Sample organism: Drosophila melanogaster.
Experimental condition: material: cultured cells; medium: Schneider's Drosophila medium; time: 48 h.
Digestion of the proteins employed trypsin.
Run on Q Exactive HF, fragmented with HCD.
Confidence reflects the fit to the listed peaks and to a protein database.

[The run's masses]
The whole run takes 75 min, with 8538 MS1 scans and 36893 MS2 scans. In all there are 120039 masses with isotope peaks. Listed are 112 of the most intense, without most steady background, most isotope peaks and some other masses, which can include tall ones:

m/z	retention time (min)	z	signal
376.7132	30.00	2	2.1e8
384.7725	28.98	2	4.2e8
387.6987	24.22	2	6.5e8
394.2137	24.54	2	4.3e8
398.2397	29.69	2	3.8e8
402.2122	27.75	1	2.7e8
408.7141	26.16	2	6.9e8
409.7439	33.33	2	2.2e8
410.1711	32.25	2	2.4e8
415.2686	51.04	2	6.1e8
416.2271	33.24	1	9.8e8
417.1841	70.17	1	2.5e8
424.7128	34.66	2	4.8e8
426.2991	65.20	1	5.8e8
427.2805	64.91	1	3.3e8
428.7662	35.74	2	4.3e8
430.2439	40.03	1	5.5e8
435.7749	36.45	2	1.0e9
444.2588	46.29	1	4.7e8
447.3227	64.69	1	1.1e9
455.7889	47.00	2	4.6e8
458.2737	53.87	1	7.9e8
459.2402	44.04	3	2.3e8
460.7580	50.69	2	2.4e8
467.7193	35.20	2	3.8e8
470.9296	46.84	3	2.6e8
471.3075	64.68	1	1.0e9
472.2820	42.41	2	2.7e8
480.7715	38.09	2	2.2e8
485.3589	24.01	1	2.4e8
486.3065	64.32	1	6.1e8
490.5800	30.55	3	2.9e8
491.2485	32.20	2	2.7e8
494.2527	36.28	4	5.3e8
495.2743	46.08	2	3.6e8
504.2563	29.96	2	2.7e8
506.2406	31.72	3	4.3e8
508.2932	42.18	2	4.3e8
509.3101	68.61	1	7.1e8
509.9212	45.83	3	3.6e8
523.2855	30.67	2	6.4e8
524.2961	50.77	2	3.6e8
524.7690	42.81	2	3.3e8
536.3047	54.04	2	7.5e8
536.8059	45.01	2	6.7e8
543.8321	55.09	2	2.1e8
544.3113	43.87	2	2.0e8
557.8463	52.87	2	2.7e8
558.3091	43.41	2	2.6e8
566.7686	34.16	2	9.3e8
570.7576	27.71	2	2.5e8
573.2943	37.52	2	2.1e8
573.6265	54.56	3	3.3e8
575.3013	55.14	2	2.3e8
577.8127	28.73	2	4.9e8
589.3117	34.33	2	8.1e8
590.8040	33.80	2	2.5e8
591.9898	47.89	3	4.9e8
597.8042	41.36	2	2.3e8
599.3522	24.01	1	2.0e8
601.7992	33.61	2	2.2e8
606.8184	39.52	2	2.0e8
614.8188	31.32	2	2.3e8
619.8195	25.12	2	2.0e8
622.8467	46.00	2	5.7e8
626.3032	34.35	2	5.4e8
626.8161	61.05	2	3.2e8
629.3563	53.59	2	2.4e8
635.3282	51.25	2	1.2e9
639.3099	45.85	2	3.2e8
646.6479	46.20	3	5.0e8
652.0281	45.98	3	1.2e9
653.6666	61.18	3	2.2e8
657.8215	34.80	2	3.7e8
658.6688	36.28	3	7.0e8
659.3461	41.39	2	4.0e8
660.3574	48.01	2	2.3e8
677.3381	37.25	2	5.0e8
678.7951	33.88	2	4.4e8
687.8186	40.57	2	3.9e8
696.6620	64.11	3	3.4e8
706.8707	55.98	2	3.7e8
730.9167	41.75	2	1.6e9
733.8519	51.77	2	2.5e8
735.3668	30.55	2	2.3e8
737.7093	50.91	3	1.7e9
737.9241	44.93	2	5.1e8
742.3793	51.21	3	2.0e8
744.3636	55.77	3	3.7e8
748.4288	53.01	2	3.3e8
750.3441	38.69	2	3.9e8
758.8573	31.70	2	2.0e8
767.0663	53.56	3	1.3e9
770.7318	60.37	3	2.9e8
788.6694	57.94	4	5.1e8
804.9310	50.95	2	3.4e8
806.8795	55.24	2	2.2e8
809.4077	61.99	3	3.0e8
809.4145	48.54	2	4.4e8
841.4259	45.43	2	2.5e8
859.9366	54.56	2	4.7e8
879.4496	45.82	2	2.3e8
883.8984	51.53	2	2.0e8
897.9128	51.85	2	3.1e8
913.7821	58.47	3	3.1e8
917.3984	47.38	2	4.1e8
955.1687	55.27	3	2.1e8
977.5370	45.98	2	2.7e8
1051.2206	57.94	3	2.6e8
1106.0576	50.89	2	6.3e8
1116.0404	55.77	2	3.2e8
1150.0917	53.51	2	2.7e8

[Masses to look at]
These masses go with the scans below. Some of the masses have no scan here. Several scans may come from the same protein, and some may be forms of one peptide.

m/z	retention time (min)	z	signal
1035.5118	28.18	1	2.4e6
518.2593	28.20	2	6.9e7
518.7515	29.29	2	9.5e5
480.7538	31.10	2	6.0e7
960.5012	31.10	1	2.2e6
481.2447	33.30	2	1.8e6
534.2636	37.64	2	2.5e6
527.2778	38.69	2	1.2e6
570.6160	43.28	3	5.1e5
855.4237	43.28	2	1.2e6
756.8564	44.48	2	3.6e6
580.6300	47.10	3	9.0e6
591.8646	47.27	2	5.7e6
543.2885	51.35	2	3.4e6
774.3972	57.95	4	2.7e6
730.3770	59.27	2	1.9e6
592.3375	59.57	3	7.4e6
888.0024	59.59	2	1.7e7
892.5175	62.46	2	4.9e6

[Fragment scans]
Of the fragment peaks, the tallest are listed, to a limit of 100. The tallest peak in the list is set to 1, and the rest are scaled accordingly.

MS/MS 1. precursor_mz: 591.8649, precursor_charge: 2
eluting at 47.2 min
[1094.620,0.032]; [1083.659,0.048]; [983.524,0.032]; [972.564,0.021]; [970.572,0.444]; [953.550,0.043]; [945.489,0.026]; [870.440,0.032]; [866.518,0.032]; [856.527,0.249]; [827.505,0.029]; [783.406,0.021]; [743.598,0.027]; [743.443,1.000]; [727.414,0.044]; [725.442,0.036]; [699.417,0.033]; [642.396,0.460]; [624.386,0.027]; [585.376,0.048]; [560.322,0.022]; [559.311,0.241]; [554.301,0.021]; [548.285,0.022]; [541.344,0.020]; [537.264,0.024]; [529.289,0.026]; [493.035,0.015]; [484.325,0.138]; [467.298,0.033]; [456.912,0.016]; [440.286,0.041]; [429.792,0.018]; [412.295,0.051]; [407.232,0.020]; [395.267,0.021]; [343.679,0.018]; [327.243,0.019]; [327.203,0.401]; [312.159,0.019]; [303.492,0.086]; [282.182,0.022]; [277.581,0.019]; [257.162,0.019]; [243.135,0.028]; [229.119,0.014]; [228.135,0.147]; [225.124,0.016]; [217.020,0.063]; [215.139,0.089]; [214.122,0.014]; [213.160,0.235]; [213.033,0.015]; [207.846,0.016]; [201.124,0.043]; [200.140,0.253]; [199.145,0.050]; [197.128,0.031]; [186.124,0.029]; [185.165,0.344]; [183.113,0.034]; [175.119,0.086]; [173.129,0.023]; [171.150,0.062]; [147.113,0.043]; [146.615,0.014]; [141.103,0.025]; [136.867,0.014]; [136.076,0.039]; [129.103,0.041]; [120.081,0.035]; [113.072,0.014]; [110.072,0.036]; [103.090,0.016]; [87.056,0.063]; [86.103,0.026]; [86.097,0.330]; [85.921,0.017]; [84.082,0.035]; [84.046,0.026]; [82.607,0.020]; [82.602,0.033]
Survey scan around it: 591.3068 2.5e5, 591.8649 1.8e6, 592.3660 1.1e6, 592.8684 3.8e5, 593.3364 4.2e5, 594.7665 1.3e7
Best hit: VLNITGTPIVR
Posterior probability: 99%
Lower-ranked matches: nothing close
Assignments:
- y_1, 175.119
- y_4, 484.325
- y_5, 585.376
- y_6, 642.396
- y_7, 743.443
- y_8, 856.527
- y_9, 970.572
- y_10, 1083.659
- b_2, 213.160
- b_3, 327.203
- b_4, 440.286
- y_2-NH3, 257.162
- y_4-NH3, 467.298
- y_6-H2O, 624.386
- y_9-NH3, 953.550
- a_2, 185.165
- a_4, 412.295
- internal-IT-H2O, 197.128
- internal-LN-CO, 200.140
- internal-IT, 215.139
- internal-LN, 228.135
- L/I immonium, 86.097
- N immonium, 87.056

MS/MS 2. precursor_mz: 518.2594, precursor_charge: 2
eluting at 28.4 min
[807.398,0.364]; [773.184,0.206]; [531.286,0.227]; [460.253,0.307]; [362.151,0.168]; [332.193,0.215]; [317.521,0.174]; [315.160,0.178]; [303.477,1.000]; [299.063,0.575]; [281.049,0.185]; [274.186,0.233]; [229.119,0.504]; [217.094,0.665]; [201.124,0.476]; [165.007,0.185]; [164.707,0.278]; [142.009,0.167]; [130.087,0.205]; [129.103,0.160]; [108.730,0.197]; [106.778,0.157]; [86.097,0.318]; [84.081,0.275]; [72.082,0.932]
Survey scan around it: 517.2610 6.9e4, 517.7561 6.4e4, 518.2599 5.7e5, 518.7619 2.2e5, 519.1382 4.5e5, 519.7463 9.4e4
Best hit: VEEFAGANAK
Posterior probability: 90%
Lower-ranked matches: nothing close
Assignments:
- y_3, 332.193
- y_5, 460.253
- y_6, 531.286
- y_8, 807.398
- b_2, 229.119
- y_1-H2O, 129.103
- y_1-NH3, 130.087
- a_2, 201.124
- V immonium, 72.082
- K-NH3 immonium, 84.081

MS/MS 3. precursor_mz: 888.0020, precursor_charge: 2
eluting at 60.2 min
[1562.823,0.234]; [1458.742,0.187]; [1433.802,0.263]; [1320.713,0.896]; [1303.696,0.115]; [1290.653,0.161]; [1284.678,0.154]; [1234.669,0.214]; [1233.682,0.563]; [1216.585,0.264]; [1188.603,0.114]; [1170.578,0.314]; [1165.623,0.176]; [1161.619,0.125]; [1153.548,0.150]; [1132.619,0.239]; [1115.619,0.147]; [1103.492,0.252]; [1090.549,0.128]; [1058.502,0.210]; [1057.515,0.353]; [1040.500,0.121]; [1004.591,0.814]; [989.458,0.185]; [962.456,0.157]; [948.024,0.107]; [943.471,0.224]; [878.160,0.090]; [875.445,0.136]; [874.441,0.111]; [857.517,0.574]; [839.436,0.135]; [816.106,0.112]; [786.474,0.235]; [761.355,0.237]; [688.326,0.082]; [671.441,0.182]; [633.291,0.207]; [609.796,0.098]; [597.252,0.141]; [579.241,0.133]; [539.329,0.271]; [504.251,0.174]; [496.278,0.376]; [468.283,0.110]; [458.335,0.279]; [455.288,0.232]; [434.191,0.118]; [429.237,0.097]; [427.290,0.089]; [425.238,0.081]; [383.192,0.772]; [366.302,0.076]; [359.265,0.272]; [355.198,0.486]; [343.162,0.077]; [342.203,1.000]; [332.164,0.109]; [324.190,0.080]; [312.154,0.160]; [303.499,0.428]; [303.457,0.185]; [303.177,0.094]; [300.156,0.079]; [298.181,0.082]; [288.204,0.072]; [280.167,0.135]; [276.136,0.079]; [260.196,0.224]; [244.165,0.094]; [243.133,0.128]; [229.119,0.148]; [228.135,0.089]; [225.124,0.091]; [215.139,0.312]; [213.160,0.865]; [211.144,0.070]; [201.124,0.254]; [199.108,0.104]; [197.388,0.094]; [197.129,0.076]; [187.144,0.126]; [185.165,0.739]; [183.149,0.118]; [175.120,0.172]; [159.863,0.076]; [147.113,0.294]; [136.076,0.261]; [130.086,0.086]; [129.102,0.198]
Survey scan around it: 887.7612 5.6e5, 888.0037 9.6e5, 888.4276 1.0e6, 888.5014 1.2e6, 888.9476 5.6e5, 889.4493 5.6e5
Best hit: LVELSTQFADNVVVLK
Posterior probability: 99%
Lower-ranked matches: nothing close
Assignments:
- y_1, 147.113
- y_2, 260.196
- y_3, 359.265
- y_4, 458.335
- y_6, 671.441
- y_7, 786.474
- y_8, 857.517
- y_9, 1004.591
- y_11, 1233.682
- y_12, 1320.713
- y_13, 1433.802
- y_14, 1562.823
- b_2, 213.160
- b_3, 342.203
- b_4, 455.288
- y_1-H2O, 129.102
- y_1-NH3, 130.086
- y_10-NH3, 1115.619
- y_12-NH3, 1303.696
- b_3-H2O, 324.190
- a_2, 185.165
- a_4, 427.290
- internal-LS, 201.124
- internal-EL-CO, 215.139
- internal-EL-H2O, 225.124
- internal-VE, 229.119
- internal-EL, 243.133
- internal-QF, 276.136
- internal-VELS, 429.237

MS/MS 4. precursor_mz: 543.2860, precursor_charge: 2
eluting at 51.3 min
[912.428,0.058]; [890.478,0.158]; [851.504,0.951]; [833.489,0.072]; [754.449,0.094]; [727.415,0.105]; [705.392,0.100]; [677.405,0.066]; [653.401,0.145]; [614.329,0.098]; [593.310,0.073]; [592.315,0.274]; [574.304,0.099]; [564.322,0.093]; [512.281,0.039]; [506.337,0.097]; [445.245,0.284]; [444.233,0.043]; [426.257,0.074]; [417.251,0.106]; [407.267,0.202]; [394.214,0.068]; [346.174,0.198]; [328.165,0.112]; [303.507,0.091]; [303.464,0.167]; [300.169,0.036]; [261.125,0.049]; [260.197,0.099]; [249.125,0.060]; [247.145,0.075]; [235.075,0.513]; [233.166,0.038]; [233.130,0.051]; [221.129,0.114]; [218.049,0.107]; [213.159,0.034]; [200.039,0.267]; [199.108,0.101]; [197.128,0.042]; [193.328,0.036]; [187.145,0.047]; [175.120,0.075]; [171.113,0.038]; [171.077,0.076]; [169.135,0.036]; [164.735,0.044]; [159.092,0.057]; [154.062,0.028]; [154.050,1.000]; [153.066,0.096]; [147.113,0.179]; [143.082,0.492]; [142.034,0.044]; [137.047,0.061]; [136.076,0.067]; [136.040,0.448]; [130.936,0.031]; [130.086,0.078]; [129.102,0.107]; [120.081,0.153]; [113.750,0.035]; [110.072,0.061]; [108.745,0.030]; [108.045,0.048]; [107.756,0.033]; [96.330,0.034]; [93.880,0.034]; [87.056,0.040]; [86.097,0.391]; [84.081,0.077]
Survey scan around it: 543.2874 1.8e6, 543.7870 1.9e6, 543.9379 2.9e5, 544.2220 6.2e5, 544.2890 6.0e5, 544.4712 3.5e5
Best hit: SM[Oxidation]PTFVFLK
Posterior probability: 90%
Lower-ranked matches: nothing close
Assignments:
- y_1, 147.113
- y_2, 260.197
- y_3, 407.267
- y_4, 506.337
- y_5, 653.401
- y_6, 754.449
- y_7, 851.504
- y_7 2+, 426.257
- b_2, 235.075
- y_1-H2O, 129.102
- y_1-NH3, 130.086
- y_7-H2O, 833.489
- y_7-H2O 2+, 417.251
- b_2-CH4SO, 171.077
- internal-PTF-H2O, 328.165
- internal-PTF, 346.174
- internal-FVF, 394.214
- internal-PTFV, 445.245
- internal-PTFVF, 592.315
- K-NH3 immonium, 84.081
- L/I immonium, 86.097
- F immonium, 120.081

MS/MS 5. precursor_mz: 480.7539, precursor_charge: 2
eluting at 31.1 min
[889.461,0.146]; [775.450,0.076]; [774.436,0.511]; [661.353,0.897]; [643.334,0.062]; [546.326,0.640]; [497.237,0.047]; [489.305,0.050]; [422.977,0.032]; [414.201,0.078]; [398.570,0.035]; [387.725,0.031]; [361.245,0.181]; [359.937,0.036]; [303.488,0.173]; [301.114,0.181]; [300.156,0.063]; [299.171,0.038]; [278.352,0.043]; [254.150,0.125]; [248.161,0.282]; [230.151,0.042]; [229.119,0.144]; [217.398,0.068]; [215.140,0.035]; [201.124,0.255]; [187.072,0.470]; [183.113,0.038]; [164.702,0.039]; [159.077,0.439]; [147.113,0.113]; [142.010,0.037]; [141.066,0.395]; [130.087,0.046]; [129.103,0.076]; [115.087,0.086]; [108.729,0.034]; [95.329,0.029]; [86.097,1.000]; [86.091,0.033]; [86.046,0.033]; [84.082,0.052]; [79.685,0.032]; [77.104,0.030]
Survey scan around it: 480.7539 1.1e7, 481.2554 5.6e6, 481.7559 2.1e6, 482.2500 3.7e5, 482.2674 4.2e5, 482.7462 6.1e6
Best hit: ADLDGQLTK
Posterior probability: 99%
Lower-ranked matches: nothing close
Assignments:
- y_1, 147.113
- y_2, 248.161
- y_3, 361.245
- y_4, 489.305
- y_5, 546.326
- y_6, 661.353
- y_7, 774.436
- y_7 2+, 387.725
- y_8, 889.461
- b_2, 187.072
- b_3, 300.156
- y_1-H2O, 129.103
- y_1-NH3, 130.087
- y_2-H2O, 230.151
- a_2, 159.077
- internal-DL-CO, 201.124
- internal-LT, 215.140
- internal-DL, 229.119
- internal-GQL, 299.171
- internal-DGQ, 301.114
- internal-LDGQ, 414.201
- K-NH3 immonium, 84.082
- L/I immonium, 86.097

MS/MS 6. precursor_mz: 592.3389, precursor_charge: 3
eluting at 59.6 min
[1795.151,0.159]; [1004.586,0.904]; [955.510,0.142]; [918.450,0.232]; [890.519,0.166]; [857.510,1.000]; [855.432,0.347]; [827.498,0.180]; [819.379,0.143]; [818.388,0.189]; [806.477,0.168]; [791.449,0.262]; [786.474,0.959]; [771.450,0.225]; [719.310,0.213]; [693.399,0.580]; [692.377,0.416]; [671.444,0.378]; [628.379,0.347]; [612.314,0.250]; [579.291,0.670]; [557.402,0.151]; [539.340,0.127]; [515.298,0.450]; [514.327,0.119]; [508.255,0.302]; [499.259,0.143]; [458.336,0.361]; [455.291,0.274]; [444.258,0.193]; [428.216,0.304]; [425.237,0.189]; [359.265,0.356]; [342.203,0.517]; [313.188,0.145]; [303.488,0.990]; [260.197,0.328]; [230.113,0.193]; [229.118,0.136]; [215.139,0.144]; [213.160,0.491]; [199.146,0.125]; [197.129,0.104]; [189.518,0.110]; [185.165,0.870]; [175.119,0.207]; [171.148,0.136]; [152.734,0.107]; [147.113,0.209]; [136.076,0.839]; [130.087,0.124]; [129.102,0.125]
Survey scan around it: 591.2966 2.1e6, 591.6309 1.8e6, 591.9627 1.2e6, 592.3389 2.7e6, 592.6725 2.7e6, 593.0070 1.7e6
Same neutral mass as scan 3, in a different charge state. The peaks in common include that scan's y_1, y_2, y_3, y_4, y_6, y_7, y_8 and y_9.
Best hit: LVELSTQFADNVVVLK
Posterior probability: 99%
Lower-ranked matches: nothing close
Assignments:
- y_1, 147.113
- y_2, 260.197
- y_3, 359.265
- y_4, 458.336
- y_5, 557.402
- y_6, 671.444
- y_7, 786.474
- y_8, 857.510
- y_9, 1004.586
- b_2, 213.160
- b_3, 342.203
- b_4, 455.291
- y_1-H2O, 129.102
- y_1-NH3, 130.087
- a_2, 185.165
- internal-VV-CO, 171.148
- internal-VV, 199.146
- internal-VE, 229.118
- internal-TQ, 230.113
- internal-NVV, 313.188
- internal-DNVV, 428.216

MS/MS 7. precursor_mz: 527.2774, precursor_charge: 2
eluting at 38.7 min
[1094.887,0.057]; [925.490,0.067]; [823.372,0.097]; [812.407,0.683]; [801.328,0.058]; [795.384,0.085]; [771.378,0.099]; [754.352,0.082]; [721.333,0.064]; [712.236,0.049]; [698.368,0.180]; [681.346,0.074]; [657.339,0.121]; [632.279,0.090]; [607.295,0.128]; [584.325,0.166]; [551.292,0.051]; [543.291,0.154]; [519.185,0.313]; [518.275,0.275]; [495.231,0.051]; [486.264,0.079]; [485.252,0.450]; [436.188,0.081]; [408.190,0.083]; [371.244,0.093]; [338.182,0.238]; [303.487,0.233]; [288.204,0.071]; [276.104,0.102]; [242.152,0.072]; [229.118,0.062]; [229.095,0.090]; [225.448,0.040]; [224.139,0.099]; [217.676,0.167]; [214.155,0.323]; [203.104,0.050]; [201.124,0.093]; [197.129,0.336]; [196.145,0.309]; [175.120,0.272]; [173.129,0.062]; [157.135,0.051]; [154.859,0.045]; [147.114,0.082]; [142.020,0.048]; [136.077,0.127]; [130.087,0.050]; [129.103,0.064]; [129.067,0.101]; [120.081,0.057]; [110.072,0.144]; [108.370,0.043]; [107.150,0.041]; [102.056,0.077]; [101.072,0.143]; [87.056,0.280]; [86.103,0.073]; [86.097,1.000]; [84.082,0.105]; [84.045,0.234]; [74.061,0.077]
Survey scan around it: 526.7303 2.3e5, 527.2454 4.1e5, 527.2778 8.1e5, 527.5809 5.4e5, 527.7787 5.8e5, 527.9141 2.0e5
Best hit: QINNVFYR
Posterior probability: 99%
Lower-ranked matches: nothing close
Assignments:
- y_1, 175.120
- y_2, 338.182
- y_3, 485.252
- y_4, 584.325
- y_5, 698.368
- y_6, 812.407
- y_7, 925.490
- b_2, 242.152
- y_5-NH3, 681.346
- y_6-NH3, 795.384
- b_2-H2O, 224.139
- b_5-H2O, 551.292
- a_1, 101.072
- a_2, 214.155
- p-H2O 2+, 518.275
- internal-NN, 229.095
- Q-NH3 immonium, 84.045
- L/I immonium, 86.097
- N immonium, 87.056
- F immonium, 120.081
- Y immonium, 136.077

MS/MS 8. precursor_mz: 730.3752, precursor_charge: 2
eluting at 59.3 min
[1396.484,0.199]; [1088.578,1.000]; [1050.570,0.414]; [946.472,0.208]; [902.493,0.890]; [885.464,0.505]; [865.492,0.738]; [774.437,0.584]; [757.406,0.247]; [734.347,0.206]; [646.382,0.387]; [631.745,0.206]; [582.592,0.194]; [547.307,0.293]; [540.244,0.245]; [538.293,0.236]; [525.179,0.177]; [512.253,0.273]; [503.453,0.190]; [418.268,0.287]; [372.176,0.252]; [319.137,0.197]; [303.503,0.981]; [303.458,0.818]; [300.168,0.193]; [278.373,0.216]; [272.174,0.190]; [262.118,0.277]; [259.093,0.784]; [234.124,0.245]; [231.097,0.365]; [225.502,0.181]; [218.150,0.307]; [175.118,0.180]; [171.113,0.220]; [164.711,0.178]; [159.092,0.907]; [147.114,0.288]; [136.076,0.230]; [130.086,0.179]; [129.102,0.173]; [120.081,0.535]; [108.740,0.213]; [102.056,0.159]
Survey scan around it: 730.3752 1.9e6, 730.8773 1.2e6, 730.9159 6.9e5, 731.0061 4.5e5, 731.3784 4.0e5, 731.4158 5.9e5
Best hit: EELWQQVESLAK
Posterior probability: 99%
Lower-ranked matches: nothing close
Assignments:
- y_1, 147.114
- y_2, 218.150
- y_4, 418.268
- y_5, 547.307
- y_6, 646.382
- y_7, 774.437
- y_8, 902.493
- y_9, 1088.578
- b_2, 259.093
- b_3, 372.176
- y_1-H2O, 129.102
- y_1-NH3, 130.086
- y_7-NH3, 757.406
- y_8-NH3, 885.464
- b_4-H2O, 540.244
- a_1, 102.056
- a_2, 231.097
- W immonium, 159.092

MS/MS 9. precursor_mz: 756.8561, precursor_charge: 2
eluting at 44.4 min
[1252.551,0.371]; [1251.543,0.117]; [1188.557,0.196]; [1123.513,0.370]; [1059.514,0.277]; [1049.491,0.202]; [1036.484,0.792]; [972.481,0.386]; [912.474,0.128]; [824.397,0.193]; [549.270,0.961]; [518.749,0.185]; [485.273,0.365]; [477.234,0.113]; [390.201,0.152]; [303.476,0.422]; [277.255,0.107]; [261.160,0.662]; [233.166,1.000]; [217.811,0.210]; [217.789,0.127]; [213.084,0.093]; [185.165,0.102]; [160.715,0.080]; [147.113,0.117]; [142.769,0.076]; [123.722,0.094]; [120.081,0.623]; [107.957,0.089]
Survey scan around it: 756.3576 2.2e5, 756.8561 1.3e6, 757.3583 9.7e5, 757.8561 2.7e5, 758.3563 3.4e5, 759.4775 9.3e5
Best hit: FLESPDFQPSM[Oxidation]AK
Posterior probability: 99%
Lower-ranked matches: nothing close
Assignments:
- y_1, 147.113
- y_5, 549.270
- y_7, 824.397
- y_9, 1036.484
- y_10, 1123.513
- y_11, 1252.551
- b_2, 261.160
- b_3, 390.201
- b_4, 477.234
- y_5-CH4SO, 485.273
- y_9-CH4SO, 972.481
- y_10-CH4SO, 1059.514
- y_11-CH4SO, 1188.557
- a_2, 233.166
- F immonium, 120.081

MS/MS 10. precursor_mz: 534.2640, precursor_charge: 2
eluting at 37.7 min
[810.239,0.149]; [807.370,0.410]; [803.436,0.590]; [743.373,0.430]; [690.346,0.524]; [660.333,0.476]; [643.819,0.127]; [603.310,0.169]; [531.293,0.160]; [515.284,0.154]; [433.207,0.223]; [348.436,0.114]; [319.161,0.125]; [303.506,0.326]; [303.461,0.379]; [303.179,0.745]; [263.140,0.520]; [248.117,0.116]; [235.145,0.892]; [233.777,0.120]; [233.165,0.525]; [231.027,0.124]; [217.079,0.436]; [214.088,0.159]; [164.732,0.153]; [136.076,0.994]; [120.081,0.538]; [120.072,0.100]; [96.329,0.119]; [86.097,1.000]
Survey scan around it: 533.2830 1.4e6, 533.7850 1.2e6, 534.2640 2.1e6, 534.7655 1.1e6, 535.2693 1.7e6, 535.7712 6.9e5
Best hit: LFM[Oxidation]EIDQR
Posterior probability: 99%
Lower-ranked matches: nothing close
Assignments:
- y_2, 303.179
- y_4, 531.293
- y_5, 660.333
- y_6, 807.370
- y_6-CH4SO, 743.373
- a_2, 233.165
- L/I immonium, 86.097
- F immonium, 120.081

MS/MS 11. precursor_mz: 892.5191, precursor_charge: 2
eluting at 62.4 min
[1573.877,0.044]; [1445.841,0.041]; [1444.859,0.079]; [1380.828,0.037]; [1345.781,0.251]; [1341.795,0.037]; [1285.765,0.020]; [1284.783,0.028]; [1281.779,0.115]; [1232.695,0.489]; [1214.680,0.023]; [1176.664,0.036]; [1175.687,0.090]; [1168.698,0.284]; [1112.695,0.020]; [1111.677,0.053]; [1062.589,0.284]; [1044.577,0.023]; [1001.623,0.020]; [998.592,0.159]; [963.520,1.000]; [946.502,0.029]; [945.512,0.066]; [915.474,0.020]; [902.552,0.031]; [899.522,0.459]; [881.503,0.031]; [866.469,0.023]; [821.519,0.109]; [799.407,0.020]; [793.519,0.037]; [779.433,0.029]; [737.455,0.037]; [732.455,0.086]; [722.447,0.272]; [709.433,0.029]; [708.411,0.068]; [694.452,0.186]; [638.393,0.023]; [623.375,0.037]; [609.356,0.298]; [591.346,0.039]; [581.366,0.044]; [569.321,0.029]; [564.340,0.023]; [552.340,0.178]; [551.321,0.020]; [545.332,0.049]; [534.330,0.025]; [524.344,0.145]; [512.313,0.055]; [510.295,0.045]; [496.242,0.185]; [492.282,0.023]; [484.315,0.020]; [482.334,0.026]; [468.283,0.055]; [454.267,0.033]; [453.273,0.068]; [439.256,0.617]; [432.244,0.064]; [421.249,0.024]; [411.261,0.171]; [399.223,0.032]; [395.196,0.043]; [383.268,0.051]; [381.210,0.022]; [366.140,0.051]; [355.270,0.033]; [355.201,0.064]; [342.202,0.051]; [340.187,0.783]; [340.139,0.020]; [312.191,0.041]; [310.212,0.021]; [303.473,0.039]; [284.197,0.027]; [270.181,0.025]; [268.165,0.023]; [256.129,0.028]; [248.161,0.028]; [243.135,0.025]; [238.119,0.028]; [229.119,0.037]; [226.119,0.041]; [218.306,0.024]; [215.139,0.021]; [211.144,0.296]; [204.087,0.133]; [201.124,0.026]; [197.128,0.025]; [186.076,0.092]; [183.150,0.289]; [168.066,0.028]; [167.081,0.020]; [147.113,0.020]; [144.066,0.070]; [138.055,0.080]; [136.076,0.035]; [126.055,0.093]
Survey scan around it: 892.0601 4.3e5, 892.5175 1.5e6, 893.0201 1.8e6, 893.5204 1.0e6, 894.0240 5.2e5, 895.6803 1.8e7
Best hit: not identified

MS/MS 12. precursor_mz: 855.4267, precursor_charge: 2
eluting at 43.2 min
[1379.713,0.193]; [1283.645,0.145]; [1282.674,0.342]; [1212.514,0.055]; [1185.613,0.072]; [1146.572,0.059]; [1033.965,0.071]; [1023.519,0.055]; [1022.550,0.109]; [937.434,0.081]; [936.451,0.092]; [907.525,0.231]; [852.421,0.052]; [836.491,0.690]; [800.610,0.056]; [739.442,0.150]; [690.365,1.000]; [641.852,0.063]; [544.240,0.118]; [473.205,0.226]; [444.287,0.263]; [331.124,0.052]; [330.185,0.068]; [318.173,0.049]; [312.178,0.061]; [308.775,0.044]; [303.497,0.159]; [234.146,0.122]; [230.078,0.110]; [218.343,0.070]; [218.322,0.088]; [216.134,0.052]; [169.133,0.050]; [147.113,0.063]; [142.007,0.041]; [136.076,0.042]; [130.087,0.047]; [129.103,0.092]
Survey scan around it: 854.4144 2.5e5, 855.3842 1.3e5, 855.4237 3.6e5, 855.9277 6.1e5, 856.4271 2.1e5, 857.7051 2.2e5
Best hit: DNTPPYDAPPPTPISK
Posterior probability: 99%
Lower-ranked matches: nothing close
Assignments:
- y_1, 147.113
- y_2, 234.146
- y_4, 444.287
- y_7, 739.442
- y_8, 836.491
- y_9, 907.525
- y_10, 1022.550
- y_11, 1185.613
- y_12, 1282.674
- y_13, 1379.713
- y_13 2+, 690.365
- b_2, 230.078
- b_3, 331.124
- y_1-H2O, 129.103
- y_1-NH3, 130.087
- y_2-H2O, 216.134
- internal-PPYD, 473.205
- internal-PPYDA, 544.240
- Y immonium, 136.076

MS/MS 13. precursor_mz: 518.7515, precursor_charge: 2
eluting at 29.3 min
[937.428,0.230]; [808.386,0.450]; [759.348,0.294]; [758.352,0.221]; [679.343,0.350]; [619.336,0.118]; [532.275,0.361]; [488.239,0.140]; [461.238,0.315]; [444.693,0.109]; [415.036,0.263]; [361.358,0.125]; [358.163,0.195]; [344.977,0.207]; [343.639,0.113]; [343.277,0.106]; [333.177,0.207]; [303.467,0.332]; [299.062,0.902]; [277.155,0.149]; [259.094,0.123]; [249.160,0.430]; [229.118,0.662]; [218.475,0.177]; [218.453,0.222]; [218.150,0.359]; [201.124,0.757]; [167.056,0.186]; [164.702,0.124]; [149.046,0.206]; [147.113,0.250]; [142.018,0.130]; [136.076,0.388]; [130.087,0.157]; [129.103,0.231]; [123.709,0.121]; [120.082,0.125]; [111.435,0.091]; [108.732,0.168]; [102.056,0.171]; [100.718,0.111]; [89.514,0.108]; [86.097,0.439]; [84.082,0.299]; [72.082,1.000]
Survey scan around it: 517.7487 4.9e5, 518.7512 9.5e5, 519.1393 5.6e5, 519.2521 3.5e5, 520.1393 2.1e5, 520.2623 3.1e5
Relative to scan 2, this peptide measures about 0.98 Da heavier. The peaks in common include scan 2's b_2. Moved by the same mass: scan 2's y_3 to 333.177, y_5 to 461.238, y_6 to 532.275, y_8 to 808.386.
Best hit: VEEFAGAN[Deamidated]AK
Posterior probability: 99%
Lower-ranked matches: nothing close
Assignments:
- y_1, 147.113
- y_2, 218.150
- y_3, 333.177
- y_5, 461.238
- y_6, 532.275
- y_7, 679.343
- y_8, 808.386
- y_9, 937.428
- b_2, 229.118
- b_3, 358.163
- y_1-H2O, 129.103
- y_1-NH3, 130.087
- a_2, 201.124
- internal-EE, 259.094
- V immonium, 72.082
- K-NH3 immonium, 84.082
- E immonium, 102.056
- F immonium, 120.082

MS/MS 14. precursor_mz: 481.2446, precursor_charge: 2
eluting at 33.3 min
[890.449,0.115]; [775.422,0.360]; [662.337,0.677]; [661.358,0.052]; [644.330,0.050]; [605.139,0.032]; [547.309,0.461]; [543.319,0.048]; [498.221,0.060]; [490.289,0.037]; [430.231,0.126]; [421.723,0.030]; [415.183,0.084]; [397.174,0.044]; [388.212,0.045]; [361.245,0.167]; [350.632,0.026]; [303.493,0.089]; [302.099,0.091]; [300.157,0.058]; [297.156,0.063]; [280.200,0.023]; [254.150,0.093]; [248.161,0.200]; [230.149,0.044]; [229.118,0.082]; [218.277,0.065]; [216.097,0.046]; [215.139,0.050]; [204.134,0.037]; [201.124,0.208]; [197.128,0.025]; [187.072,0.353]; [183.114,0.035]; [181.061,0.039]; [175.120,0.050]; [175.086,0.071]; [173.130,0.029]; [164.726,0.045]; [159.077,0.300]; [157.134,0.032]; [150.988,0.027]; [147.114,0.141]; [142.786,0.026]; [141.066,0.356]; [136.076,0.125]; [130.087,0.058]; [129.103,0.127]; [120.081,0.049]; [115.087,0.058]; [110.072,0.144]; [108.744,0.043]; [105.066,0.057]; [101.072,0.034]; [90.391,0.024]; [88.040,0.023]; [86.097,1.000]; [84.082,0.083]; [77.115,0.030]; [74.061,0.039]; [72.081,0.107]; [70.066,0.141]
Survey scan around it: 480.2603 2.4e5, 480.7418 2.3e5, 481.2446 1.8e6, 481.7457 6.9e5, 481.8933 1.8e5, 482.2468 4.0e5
Compared with scan 5, the neutral mass is about 0.98 Da heavier. Recurring here: scan 5's b_2, b_3, y_1, y_2 and y_3. Shifted by that mass, divided by the ion's charge: scan 5's y_4 to 490.289, y_5 to 547.309, y_6 to 662.337, y_7 to 775.422, y_7 2+ to 388.212.
Best hit: ADLDGQ[Deamidated]LTK
Posterior probability: 99%
Lower-ranked matches: nothing close
Assignments:
- y_1, 147.114
- y_2, 248.161
- y_3, 361.245
- y_4, 490.289
- y_5, 547.309
- y_6, 662.337
- y_7, 775.422
- y_7 2+, 388.212
- y_8, 890.449
- b_2, 187.072
- b_3, 300.157
- b_4, 415.183
- y_1-H2O, 129.103
- y_1-NH3, 130.087
- y_2-H2O, 230.149
- y_6-H2O, 644.330
- b_4-H2O, 397.174
- a_2, 159.077
- internal-LT-H2O, 197.128
- internal-DL-CO, 201.124
- internal-LT, 215.139
- internal-DL, 229.118
- internal-DGQ[Deamidated], 302.099
- T immonium, 74.061
- K-NH3 immonium, 84.082
- L/I immonium, 86.097
- D immonium, 88.040

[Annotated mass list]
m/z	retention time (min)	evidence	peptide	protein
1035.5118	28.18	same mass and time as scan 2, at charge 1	VEEFAGANAK	Trx2
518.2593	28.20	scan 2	VEEFAGANAK	Trx2
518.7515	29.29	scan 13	VEEFAGAN[Deamidated]AK	Trx2
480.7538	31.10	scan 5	ADLDGQLTK	Trx2
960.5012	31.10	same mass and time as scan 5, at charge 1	ADLDGQLTK	Trx2
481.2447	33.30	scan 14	ADLDGQ[Deamidated]LTK	Trx2
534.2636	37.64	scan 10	LFM[Oxidation]EIDQR	PP2A-B'-RK
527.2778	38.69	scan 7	QINNVFYR	PP2A-B'-RK
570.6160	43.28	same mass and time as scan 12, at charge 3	DNTPPYDAPPPTPISK	PP2A-B'-RK
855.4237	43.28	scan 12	DNTPPYDAPPPTPISK	PP2A-B'-RK
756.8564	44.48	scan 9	FLESPDFQPSM[Oxidation]AK	PP2A-B'-RK
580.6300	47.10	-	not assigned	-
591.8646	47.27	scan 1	VLNITGTPIVR	PP2A-B'-RK
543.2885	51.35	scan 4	SM[Oxidation]PTFVFLK	Trx2 (or a close relative)
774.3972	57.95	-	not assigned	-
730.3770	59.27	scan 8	EELWQQVESLAK	PP2A-B'-RK
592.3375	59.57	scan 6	LVELSTQFADNVVVLK	Trx2
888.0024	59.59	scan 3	LVELSTQFADNVVVLK	Trx2
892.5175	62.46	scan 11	not assigned	-

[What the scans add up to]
- Scans 1, 7, 8, 9, 10 and 12: 6 peptides of Serine/threonine protein phosphatase 2A regulatory subunit (PP2A-B'-RK, D2NUL2). These scans cover residues 137-163, 301-313, 360-367, 553-560 and 584-595 of its 656 residues.
- Scans 2, 3, 4, 5, 6, 13 and 14: 4 peptides of Thioredoxin-2 (Trx2, Q9V429). These scans cover residues 9-17, 42-57, 74-82 and 87-96 of its 106 residues. 1 of the peptides could also come from a close relative.